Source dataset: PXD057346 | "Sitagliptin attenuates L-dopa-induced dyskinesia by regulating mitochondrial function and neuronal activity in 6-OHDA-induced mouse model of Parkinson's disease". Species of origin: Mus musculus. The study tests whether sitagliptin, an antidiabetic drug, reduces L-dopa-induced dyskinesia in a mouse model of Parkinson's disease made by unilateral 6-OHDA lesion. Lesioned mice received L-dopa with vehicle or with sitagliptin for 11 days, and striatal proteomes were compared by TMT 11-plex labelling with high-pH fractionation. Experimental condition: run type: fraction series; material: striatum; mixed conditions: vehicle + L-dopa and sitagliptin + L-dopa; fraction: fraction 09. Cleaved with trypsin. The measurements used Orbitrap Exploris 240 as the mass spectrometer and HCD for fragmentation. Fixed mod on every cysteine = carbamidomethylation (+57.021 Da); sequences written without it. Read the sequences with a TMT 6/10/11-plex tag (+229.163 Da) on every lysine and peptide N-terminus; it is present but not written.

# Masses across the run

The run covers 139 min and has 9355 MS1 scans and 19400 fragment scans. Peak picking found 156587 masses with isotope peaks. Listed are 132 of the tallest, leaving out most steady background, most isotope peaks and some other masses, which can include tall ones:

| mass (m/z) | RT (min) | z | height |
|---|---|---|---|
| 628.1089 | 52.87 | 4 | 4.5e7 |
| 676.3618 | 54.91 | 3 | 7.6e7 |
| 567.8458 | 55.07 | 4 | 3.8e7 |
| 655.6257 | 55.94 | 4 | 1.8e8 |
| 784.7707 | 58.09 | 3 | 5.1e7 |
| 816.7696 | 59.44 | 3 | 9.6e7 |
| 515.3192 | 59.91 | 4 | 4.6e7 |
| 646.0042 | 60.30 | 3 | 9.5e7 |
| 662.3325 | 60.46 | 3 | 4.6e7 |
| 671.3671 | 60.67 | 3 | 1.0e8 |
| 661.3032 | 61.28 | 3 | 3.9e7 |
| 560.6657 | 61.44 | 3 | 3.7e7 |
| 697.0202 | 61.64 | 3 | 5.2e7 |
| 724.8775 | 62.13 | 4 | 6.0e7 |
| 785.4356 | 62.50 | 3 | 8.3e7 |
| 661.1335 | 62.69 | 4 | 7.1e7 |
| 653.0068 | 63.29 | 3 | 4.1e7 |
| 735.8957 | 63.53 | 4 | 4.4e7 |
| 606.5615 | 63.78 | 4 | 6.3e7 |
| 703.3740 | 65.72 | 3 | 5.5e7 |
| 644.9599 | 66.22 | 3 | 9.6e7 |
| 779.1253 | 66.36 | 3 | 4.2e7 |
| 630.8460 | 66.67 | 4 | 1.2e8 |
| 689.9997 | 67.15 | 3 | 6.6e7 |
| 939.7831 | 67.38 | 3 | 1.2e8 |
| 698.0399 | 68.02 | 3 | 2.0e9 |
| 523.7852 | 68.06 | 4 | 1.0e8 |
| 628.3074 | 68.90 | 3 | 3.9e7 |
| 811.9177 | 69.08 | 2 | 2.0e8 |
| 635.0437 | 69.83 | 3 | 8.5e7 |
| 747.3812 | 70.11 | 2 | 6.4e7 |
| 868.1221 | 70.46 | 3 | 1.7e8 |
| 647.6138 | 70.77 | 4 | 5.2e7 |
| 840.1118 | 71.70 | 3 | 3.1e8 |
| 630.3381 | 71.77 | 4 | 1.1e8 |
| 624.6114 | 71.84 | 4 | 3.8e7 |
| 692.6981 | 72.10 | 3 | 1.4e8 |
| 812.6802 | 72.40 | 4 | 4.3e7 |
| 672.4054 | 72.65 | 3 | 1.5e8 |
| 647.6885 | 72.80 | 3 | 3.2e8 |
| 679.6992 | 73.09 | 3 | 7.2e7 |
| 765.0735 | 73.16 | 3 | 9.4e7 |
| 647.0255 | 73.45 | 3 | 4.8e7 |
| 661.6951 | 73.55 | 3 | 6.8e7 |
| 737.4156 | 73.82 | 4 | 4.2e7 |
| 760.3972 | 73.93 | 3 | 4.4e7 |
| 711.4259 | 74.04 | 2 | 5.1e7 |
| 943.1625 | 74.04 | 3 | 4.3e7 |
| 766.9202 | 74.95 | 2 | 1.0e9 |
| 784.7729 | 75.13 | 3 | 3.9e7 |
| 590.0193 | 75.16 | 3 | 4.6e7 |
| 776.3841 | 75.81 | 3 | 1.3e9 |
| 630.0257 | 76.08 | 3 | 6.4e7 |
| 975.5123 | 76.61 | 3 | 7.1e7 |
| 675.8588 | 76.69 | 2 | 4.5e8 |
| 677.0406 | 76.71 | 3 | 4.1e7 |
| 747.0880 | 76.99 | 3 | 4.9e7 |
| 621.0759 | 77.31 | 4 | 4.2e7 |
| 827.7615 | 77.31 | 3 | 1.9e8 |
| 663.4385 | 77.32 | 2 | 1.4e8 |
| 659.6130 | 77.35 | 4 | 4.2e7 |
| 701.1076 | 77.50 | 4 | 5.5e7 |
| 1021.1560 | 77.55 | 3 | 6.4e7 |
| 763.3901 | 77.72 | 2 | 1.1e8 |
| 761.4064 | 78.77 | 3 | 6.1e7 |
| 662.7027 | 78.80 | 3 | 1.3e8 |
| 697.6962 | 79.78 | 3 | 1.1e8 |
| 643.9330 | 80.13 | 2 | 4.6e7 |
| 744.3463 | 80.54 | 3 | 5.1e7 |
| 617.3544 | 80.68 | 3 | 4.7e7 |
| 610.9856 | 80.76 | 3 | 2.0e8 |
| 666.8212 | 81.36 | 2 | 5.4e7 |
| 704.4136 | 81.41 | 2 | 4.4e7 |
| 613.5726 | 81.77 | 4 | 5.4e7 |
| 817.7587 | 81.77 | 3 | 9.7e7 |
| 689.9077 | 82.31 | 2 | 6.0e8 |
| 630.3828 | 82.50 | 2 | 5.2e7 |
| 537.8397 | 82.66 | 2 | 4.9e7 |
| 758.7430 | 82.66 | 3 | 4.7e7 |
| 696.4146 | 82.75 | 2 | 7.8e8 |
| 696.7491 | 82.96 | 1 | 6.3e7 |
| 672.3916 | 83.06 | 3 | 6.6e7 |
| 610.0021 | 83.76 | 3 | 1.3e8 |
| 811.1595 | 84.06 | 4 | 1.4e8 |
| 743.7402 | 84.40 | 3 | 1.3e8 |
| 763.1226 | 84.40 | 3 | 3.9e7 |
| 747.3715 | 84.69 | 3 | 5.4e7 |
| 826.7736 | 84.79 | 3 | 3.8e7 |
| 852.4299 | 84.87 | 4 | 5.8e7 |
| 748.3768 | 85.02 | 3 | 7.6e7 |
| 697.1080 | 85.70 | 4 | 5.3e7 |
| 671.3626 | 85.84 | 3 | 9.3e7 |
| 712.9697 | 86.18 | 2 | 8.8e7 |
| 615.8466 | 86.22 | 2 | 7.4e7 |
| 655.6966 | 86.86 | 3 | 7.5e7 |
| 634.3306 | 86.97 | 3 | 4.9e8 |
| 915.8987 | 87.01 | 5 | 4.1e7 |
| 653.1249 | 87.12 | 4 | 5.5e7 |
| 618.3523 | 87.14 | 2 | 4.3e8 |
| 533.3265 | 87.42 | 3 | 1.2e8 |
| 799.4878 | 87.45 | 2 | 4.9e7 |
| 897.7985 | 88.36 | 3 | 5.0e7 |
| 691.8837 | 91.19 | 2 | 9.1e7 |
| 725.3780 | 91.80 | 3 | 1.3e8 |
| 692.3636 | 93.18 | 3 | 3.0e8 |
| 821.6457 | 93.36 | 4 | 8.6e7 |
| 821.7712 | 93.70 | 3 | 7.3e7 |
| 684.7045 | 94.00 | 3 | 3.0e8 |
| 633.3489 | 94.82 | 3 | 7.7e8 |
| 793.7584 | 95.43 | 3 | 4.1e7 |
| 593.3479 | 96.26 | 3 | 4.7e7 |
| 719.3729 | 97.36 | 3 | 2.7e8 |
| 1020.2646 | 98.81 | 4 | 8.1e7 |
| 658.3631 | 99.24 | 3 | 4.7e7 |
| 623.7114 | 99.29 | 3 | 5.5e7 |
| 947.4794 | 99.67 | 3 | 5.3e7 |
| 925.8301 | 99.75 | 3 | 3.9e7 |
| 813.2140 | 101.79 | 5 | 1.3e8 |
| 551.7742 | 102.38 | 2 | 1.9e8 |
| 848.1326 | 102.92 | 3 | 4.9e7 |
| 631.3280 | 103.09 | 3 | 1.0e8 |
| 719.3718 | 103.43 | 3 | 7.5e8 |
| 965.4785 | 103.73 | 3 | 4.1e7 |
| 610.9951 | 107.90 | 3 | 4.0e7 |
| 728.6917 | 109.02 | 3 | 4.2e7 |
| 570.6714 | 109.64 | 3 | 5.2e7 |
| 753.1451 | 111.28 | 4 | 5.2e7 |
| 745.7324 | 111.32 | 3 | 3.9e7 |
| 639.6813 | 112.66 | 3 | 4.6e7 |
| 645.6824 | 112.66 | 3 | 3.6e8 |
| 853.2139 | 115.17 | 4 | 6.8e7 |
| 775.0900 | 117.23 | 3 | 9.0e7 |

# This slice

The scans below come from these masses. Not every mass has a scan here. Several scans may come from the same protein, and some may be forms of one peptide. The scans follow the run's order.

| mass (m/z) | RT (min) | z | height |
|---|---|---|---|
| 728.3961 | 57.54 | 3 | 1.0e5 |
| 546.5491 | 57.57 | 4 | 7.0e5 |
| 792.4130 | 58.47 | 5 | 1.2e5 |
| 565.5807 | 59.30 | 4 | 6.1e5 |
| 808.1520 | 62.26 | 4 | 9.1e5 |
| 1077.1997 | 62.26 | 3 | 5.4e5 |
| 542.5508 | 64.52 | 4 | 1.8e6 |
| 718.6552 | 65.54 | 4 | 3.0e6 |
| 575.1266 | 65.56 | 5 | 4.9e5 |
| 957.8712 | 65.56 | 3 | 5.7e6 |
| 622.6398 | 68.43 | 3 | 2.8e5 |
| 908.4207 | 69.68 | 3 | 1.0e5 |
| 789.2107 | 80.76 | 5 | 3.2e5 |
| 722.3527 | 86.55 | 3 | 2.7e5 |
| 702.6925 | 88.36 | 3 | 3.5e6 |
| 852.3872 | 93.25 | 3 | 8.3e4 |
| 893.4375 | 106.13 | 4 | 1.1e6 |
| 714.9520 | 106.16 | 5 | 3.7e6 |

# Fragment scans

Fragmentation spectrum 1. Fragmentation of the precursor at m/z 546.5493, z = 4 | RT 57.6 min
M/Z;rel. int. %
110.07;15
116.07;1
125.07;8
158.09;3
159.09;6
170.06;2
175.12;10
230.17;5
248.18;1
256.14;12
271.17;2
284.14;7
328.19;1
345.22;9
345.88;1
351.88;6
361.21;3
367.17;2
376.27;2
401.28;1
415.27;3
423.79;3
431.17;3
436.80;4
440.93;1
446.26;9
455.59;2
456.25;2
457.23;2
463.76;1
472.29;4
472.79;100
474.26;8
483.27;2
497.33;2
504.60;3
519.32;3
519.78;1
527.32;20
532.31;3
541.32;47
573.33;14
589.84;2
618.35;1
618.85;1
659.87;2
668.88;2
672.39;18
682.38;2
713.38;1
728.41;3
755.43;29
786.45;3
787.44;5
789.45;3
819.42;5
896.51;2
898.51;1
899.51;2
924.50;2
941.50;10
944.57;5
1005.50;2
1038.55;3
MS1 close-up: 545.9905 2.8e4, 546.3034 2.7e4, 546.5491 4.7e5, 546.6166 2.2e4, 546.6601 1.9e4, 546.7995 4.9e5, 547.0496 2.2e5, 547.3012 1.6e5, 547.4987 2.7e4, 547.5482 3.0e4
Top candidate: LKEDHPWM[Oxidation]VVEGIR [almost certain, 99%]
Protein: Fibronectin type III and SPRY domain-containing protein 1 (Fsd1, Q7TPM6)
Assignments:
472.79  b4++
541.32  b5++
755.43  y7-CH4SO
672.39  y6
110.07  immonium H
573.33  y5
256.14  internal PW-CO
941.50  y8-CH4SO
175.12  y1
345.22  y3
474.26  y4
284.14  internal PW
159.09  immonium W
819.42  y7
230.17  tag ion
944.57  b4
158.09  y1-NH3
1038.55  y9-CH4SO
504.60  b8+++
415.27  b3++
361.21  b5+++
532.31  b5-H2O++
431.17  internal PWM[Oxidation]
1005.50  y8
455.59  b7+++
589.84  b6++
271.17  y2-NH3
457.23  y4-NH3
456.25  y4-H2O
328.19  y3-NH3

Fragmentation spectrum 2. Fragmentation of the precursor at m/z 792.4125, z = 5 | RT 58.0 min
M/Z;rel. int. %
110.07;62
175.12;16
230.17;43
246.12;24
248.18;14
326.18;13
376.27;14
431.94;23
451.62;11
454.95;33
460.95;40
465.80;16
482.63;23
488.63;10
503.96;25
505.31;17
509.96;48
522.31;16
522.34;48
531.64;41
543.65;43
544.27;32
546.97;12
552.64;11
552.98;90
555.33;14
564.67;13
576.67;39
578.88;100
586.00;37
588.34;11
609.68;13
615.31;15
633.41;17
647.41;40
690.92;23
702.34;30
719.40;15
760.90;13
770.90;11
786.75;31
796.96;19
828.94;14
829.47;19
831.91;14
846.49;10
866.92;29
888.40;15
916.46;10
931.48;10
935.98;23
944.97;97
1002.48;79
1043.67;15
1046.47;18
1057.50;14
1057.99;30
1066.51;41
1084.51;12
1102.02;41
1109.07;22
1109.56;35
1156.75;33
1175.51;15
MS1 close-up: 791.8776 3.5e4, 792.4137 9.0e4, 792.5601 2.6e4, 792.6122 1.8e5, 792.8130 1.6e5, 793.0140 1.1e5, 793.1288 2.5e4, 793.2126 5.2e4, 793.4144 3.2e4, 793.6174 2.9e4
Top candidate: KLETLLHSM[Oxidation]EVAQN[Deamidated]GVAKEEGTGESAGGSPAR [highly likely, 95%]
Protein: Syntaphilin (Snph, Q80U23)
Assignments:
578.88  b6++
944.97  y18++
552.98  b10+++
1002.48  y19++
110.07  immonium H
509.96  b9+++
522.34  b5++
230.17  tag ion
1102.02  y21++
1066.51  y20++
460.95  b8+++
647.41  b7++
586.00  b11+++
1156.75  b6
544.27  y6
1057.99  y20-NH3++
702.34  y8
866.92  y16++
690.92  b8++
431.94  b7+++
1046.47  y12
175.12  y1
465.80  b4++
615.31  y7
1175.51  y13
888.40  y10
1043.67  b5
1057.50  y20-H2O++
326.18  y3-NH3
609.68  b12+++
916.46  y17++

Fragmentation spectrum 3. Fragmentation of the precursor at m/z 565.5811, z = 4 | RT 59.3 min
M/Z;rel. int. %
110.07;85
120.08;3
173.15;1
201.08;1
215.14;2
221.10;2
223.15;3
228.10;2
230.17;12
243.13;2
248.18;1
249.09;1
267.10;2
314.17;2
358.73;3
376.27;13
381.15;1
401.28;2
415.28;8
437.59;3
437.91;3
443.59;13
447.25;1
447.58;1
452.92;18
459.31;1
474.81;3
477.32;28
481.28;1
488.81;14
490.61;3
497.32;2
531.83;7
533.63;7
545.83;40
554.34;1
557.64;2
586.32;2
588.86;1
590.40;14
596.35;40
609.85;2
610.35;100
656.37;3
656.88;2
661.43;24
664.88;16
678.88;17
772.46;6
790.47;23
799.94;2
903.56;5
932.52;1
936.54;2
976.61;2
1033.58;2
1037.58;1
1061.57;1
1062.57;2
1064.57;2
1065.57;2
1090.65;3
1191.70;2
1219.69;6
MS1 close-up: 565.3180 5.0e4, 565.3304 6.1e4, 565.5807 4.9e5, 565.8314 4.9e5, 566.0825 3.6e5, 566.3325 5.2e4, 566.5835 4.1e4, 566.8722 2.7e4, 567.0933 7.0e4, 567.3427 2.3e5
Top candidate: EKLFNEHIEALTK [almost certain, 99%]
Protein: Transcription elongation regulator 1 (Tcerg1, Q8CGF7)
Assignments:
610.35  b6++
110.07  immonium H
545.83  b5++
477.32  y2
661.43  y4
790.47  y5
452.92  b7+++
678.88  b7++
488.81  b4++
590.40  y3
376.27  y1
230.17  tag ion
415.28  b3++
533.63  b9+++
772.46  y5-H2O
1219.69  b6
903.56  y6
120.08  immonium F
358.73  b2++
1090.65  b5
490.61  b8+++
314.17  internal IEA
243.13  internal IE
215.14  internal LT
799.94  b9++
976.61  b4
267.10  internal EH
1191.70  a6
459.31  y2-H2O
201.08  internal EA
249.09  internal EH-H2O
381.15  internal NEH

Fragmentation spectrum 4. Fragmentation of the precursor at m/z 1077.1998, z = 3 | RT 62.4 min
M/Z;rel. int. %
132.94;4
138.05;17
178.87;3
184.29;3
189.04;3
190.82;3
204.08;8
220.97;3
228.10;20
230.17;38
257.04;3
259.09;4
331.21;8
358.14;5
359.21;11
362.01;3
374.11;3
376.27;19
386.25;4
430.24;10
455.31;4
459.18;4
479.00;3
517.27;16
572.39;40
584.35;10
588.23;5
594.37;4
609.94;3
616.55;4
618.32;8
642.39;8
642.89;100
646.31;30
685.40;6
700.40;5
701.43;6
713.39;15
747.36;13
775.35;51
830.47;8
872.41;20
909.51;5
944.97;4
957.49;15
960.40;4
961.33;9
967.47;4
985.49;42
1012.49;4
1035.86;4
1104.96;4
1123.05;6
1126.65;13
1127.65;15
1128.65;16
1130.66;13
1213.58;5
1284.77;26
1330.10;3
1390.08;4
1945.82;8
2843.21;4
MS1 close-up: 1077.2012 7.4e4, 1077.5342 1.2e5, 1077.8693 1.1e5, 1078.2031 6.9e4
Top candidate: EASEEPLPMETEEEDPKEEPVK [almost certain, 99%]
Protein: Transcription elongation regulator 1 (Tcerg1, Q8CGF7)
Assignments:
642.89  y7++
775.35  b5
985.49  b7
572.39  y3
230.17  tag ion
646.31  b4
1284.77  y7
872.41  b6
376.27  y1
517.27  b3
713.39  internal PKEE
957.49  a7
747.36  a5
359.21  b1
430.24  b2
584.35  internal PKE
331.21  a1
618.32  a4
830.47  y5
1945.82  b15
1123.05  y15++
701.43  y4
358.14  internal PME
588.23  internal PMETE
700.40  y8++
909.51  internal PKEEPV
1213.58  b9
594.37  y6++
459.18  internal PMET
259.09  internal EE
967.47  b7-H2O
455.31  internal PK

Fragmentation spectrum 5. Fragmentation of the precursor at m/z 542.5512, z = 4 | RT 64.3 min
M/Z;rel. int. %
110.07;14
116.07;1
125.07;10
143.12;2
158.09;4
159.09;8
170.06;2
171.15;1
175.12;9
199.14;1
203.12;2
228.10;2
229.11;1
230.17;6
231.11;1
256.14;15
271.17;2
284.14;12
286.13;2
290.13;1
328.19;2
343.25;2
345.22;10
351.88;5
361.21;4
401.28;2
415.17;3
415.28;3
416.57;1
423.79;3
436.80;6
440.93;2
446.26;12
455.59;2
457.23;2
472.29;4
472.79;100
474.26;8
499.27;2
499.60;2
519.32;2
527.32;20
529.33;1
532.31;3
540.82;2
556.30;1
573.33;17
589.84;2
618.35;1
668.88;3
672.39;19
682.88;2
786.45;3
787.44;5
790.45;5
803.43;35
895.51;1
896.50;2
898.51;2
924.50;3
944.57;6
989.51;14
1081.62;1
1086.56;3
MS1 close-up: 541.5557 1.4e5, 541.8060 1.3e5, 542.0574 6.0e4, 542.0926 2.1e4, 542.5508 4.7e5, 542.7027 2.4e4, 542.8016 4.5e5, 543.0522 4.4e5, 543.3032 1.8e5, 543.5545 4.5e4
Relative to scan 1, the neutral mass is about 15.99 Da lighter. The peaks in common include that scan's b5+++, b6++, b7+++, y1, y3, y4, y5 and y6. Moved by the same mass, divided by the ion's charge: scan 1's b8+++ to 499.27, y7 to 803.43, y8 to 989.51.
Top candidate: LKEDHPWMVVEGIR [almost certain, 99%]
Protein: Fibronectin type III and SPRY domain-containing protein 1 (Fsd1, Q7TPM6)
Assignments:
472.79  b4++
803.43  y7
672.39  y6
573.33  y5
256.14  internal PW-CO
110.07  immonium H
989.51  y8
284.14  internal PW
345.22  y3
175.12  y1
474.26  y4
159.09  immonium W
230.17  tag ion
944.57  b4
158.09  y1-NH3
361.21  b5+++
415.28  b3++
415.17  internal PWM
1086.56  y9
532.31  b5-H2O++
499.60  b8+++ M+1
455.59  b7+++
682.88  b7++
457.23  y4-NH3
328.19  y3-NH3
499.27  b8+++
203.12  internal MV-CO
286.13  internal VEG
271.17  y2-NH3
343.25  b1
589.84  b6++
171.15  internal VV-CO
556.30  y5-NH3
231.11  internal MV
229.11  internal VE
1081.62  b5
199.14  internal VV

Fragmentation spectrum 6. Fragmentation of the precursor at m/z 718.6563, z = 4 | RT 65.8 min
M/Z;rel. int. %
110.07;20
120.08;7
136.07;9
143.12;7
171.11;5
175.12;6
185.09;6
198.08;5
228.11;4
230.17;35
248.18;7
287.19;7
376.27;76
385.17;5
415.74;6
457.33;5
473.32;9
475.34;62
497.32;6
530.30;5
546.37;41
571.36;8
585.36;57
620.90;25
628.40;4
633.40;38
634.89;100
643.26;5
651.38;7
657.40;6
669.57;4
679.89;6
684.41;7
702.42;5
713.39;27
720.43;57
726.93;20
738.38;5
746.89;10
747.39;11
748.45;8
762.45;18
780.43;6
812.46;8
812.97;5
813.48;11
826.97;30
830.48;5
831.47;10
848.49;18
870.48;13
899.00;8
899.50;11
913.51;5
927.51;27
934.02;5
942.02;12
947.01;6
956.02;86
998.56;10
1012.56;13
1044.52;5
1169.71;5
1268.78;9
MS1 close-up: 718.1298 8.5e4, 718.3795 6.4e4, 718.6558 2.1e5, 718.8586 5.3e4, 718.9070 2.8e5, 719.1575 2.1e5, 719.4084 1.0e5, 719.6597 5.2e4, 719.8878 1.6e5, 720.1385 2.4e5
Top candidate: GPLTDVKVPSAESGGGLQSSAVK [almost certain, 99%]
Protein: MICOS complex subunit Mic25 (Chchd6, Q91VN4)
Assignments:
634.89  b8++
956.02  b16++
376.27  y1
475.34  y2
585.36  b7++
720.43  y5
546.37  y3
633.40  y4
230.17  tag ion
826.97  b12++
927.51  b15++
713.39  b5
726.93  b10++
762.45  b11++
848.49  y6
1012.56  b17++
870.48  b13++
899.50  b14++ M+1
831.47  y6-NH3
1268.78  b8
812.46  b6
899.00  b14++
287.19  b1
143.12  internal GL-CO
415.74  y6-H2O++
185.09  internal PS
497.32  b3
947.01  b16-H2O++
1169.71  b7
171.11  internal GL
385.17  internal PSAE
702.42  y5-H2O
457.33  y2-H2O
830.48  y6-H2O

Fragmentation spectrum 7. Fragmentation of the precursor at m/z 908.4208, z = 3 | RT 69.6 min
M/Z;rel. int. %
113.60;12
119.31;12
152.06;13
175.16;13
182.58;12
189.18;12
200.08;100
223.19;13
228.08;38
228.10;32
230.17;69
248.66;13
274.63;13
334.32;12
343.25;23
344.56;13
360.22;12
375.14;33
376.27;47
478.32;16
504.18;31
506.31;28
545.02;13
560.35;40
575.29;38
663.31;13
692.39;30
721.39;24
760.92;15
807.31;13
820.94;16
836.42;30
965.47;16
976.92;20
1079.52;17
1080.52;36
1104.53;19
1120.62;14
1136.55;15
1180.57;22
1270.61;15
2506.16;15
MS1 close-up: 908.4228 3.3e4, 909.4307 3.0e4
Top candidate: no confident match

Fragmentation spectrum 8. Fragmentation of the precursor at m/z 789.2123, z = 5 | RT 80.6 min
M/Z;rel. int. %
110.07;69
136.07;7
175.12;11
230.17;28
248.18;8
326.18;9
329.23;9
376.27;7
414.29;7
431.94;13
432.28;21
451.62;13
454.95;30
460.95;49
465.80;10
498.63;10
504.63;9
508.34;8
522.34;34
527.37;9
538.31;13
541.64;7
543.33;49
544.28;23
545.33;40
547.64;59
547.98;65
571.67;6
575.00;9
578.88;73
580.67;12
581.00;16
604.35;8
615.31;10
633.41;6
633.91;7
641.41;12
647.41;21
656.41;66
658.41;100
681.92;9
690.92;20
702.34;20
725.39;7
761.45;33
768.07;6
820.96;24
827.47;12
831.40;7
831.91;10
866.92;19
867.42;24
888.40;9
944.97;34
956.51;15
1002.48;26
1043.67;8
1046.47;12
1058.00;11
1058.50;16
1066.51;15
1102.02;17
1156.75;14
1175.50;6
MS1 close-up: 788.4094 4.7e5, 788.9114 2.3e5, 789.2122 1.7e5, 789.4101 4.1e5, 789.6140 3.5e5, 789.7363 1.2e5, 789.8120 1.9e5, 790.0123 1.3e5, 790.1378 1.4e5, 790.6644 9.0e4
Relative to scan 2, this peptide measures about 16.00 Da lighter. Shared peaks include scan 2's y10, y12, y13, y16++, y18++, y19++, y20++ and y21++. Shifted by that mass, divided by the ion's charge: that scan's b9+++ to 504.63, b10+++ to 547.64, b11+++ to 580.67, b12+++ to 604.35.
Top candidate: KLETLLHSMEVAQN[Deamidated]GVAKEEGTGESAGGSPAR [almost certain, 98%]
Protein: Syntaphilin (Snph, Q80U23)
Assignments:
578.88  b6++
110.07  immonium H
547.98  b10+++ M+1
547.64  b10+++
460.95  b8+++
944.97  y18++
522.34  b5++
230.17  tag ion
1002.48  y19++
820.96  b10++
867.42  y16++ M+1
544.28  y6
432.28  b7+++ M+1
647.41  b7++
690.92  b8++
702.34  y8
866.92  y16++
1102.02  y21++
581.00  b11+++ M+1
1058.50  y20-NH3++ M+1
1066.51  y20++
1156.75  b6
431.94  b7+++
580.67  b11+++
1046.47  y12
175.12  y1
1058.00  y20-NH3++
831.91  y15++ M+1
615.31  y7
465.80  b4++
326.18  y3-NH3
681.92  b8-H2O++
504.63  b9+++
888.40  y10
1043.67  b5
604.35  b12+++
831.40  y15++
1175.50  y13

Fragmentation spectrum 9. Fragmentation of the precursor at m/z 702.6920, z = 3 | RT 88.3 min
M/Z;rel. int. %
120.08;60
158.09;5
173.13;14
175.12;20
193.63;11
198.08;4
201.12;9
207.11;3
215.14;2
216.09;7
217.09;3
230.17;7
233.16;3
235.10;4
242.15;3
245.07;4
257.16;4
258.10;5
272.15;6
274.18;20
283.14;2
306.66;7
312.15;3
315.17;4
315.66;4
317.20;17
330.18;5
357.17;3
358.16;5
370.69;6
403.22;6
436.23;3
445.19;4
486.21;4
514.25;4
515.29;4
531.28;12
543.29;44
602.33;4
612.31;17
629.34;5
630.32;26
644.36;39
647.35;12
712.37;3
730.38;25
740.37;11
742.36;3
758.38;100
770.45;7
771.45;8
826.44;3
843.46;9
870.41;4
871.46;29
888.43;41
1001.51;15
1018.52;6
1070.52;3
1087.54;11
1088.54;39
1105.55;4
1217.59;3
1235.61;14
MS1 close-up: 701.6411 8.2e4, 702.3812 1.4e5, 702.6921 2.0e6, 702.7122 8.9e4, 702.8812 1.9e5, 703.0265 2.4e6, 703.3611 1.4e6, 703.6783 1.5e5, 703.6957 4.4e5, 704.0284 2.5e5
Top candidate: SPESQLFSIEDIQEVR [almost certain, 99%]
Protein: 1-phosphatidylinositol 4,5-bisphosphate phosphodiesterase delta-1 (Plcd1, Q8R3B1)
Assignments:
758.38  b5
120.08  immonium F
543.29  b3
888.43  y7
1088.54  y9
644.36  y5
871.46  b6
630.32  b4
730.38  a5
175.12  y1
274.18  y2
317.20  b1
612.31  b4-H2O
1001.51  y8
1235.61  y10
173.13  internal SI-CO
531.28  y4
740.37  b5-H2O
1087.54  b8-H2O
843.46  a6
201.12  internal SI
230.17  tag ion
216.09  internal SQ
403.22  y3
1018.52  b7
158.09  y1-NH3
258.10  internal QE
358.16  internal IED
602.33  a4
870.41  y7-H2O
445.19  internal SIED
198.08  internal SQ-H2O
515.29  a3
514.25  y4-NH3
245.07  internal ED
257.16  y2-NH3
235.10  internal FS
1105.55  b8
486.21  internal EDIQ
357.17  internal DIQ
242.15  internal QL
1070.52  y9-H2O
1217.59  y10-H2O
207.11  internal FS-CO
742.36  y6-NH3
217.09  internal FS-H2O

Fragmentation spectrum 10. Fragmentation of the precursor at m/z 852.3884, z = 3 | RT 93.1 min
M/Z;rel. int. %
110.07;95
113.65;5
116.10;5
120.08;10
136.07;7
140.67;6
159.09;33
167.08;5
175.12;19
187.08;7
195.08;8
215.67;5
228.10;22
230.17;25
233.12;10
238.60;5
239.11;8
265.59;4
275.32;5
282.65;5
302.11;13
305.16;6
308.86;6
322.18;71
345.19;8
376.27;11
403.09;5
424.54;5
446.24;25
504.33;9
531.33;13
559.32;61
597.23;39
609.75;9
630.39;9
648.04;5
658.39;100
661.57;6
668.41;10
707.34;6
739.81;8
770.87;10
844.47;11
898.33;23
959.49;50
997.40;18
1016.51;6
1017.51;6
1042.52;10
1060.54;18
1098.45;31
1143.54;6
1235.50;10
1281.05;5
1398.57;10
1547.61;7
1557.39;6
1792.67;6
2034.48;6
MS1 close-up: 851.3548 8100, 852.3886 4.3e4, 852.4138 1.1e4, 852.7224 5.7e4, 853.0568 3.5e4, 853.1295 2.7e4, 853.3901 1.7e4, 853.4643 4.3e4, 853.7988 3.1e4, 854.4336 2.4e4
Top candidate: DTLVWDTPYHTVWDCDFR [almost certain, 99%]
Protein: Acetyl-coenzyme A synthetase 2-like, mitochondrial (Acss1, Q99NB1)
Assignments:
658.39  b4
110.07  immonium H
322.18  y2
559.32  b3
959.49  b6
597.23  y4
159.09  immonium W
1098.45  y8
446.24  b2
230.17  tag ion
898.33  y6
175.12  y1
997.40  y7
1060.54  b7
531.33  a3
302.11  internal WD
844.47  b5
1398.57  y10
770.87  b11-H2O++
1235.50  y9
120.08  immonium F
1042.52  b7-H2O
630.39  a4
345.19  b1
239.11  internal HT
136.07  immonium Y
305.16  y2-NH3

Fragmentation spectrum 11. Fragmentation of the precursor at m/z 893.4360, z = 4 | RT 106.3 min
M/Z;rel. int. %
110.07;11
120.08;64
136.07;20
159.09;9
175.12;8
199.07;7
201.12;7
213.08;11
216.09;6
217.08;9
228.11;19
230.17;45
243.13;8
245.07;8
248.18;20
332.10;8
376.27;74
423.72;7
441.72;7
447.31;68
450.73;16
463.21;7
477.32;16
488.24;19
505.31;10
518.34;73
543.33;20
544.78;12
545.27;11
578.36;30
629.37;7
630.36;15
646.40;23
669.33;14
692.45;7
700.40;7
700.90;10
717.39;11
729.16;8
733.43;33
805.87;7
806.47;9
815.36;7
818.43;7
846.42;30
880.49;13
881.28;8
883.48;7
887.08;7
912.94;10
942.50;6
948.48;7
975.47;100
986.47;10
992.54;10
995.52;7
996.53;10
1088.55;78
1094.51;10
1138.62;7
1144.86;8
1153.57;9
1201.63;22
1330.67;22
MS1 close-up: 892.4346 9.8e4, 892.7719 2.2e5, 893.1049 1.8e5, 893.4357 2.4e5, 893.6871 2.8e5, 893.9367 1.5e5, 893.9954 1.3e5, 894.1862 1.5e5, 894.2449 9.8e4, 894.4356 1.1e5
Top candidate: ALESSEELLETANQTLQASDSEDFSQAAK [almost certain, 99%]
Protein: Fibronectin type III and SPRY domain-containing protein 1 (Fsd1, Q7TPM6)
Assignments:
975.47  b7
1088.55  b8
376.27  y1
518.34  y3
447.31  y2
120.08  immonium F
230.17  tag ion
733.43  y5
846.42  b6
646.40  y4
1330.67  b10
1201.63  b9
543.33  b3
630.36  b4
880.49  y6
717.39  b5
217.08  internal ES
332.10  internal DSE
243.13  internal LE
245.07  internal ED
629.37  y4-NH3
199.07  internal ES-H2O
995.52  y7
818.43  a6
216.09  internal SQ

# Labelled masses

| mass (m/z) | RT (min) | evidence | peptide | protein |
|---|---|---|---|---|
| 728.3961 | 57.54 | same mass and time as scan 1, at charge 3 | LKEDHPWM[Oxidation]VVEGIR | Fsd1 |
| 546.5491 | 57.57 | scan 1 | LKEDHPWM[Oxidation]VVEGIR | Fsd1 |
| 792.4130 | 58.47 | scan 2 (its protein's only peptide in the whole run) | KLETLLHSM[Oxidation]EVAQN[Deamidated]GVAKEEGTGESAGGSPAR | Snph (rests on one peptide) |
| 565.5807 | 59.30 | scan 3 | EKLFNEHIEALTK | Tcerg1 |
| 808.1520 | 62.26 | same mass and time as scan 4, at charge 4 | EASEEPLPMETEEEDPKEEPVK | Tcerg1 |
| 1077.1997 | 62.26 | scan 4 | EASEEPLPMETEEEDPKEEPVK | Tcerg1 |
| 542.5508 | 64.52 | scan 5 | LKEDHPWMVVEGIR | Fsd1 |
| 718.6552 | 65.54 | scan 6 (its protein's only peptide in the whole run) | GPLTDVKVPSAESGGGLQSSAVK | Chchd6 (rests on one peptide) |
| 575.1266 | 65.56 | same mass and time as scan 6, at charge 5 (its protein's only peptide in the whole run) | GPLTDVKVPSAESGGGLQSSAVK | Chchd6 (rests on one peptide) |
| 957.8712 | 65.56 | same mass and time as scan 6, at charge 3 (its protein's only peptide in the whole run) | GPLTDVKVPSAESGGGLQSSAVK | Chchd6 (rests on one peptide) |
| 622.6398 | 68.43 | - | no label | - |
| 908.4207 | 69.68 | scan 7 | no label | - |
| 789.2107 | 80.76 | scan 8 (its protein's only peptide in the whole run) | KLETLLHSMEVAQN[Deamidated]GVAKEEGTGESAGGSPAR | Snph (rests on one peptide) |
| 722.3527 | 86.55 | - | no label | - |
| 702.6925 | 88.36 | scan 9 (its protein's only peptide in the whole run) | SPESQLFSIEDIQEVR | Plcd1 (rests on one peptide) |
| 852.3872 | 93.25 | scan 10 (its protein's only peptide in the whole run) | DTLVWDTPYHTVWDCDFR | Acss1 (rests on one peptide) |
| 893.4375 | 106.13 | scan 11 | ALESSEELLETANQTLQASDSEDFSQAAK | Fsd1 |
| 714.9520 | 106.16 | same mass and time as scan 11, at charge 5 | ALESSEELLETANQTLQASDSEDFSQAAK | Fsd1 |

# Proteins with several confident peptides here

- Scans 1, 5 and 11: 2 peptides of Fibronectin type III and SPRY domain-containing protein 1 (Fsd1, Q7TPM6). These scans cover residues 90-118 and 213-226 of its 496 residues.
- Scans 3 and 4: 2 peptides of Transcription elongation regulator 1 (Tcerg1, Q8CGF7). These scans cover residues 481-502 and 945-957 of its 1100 residues.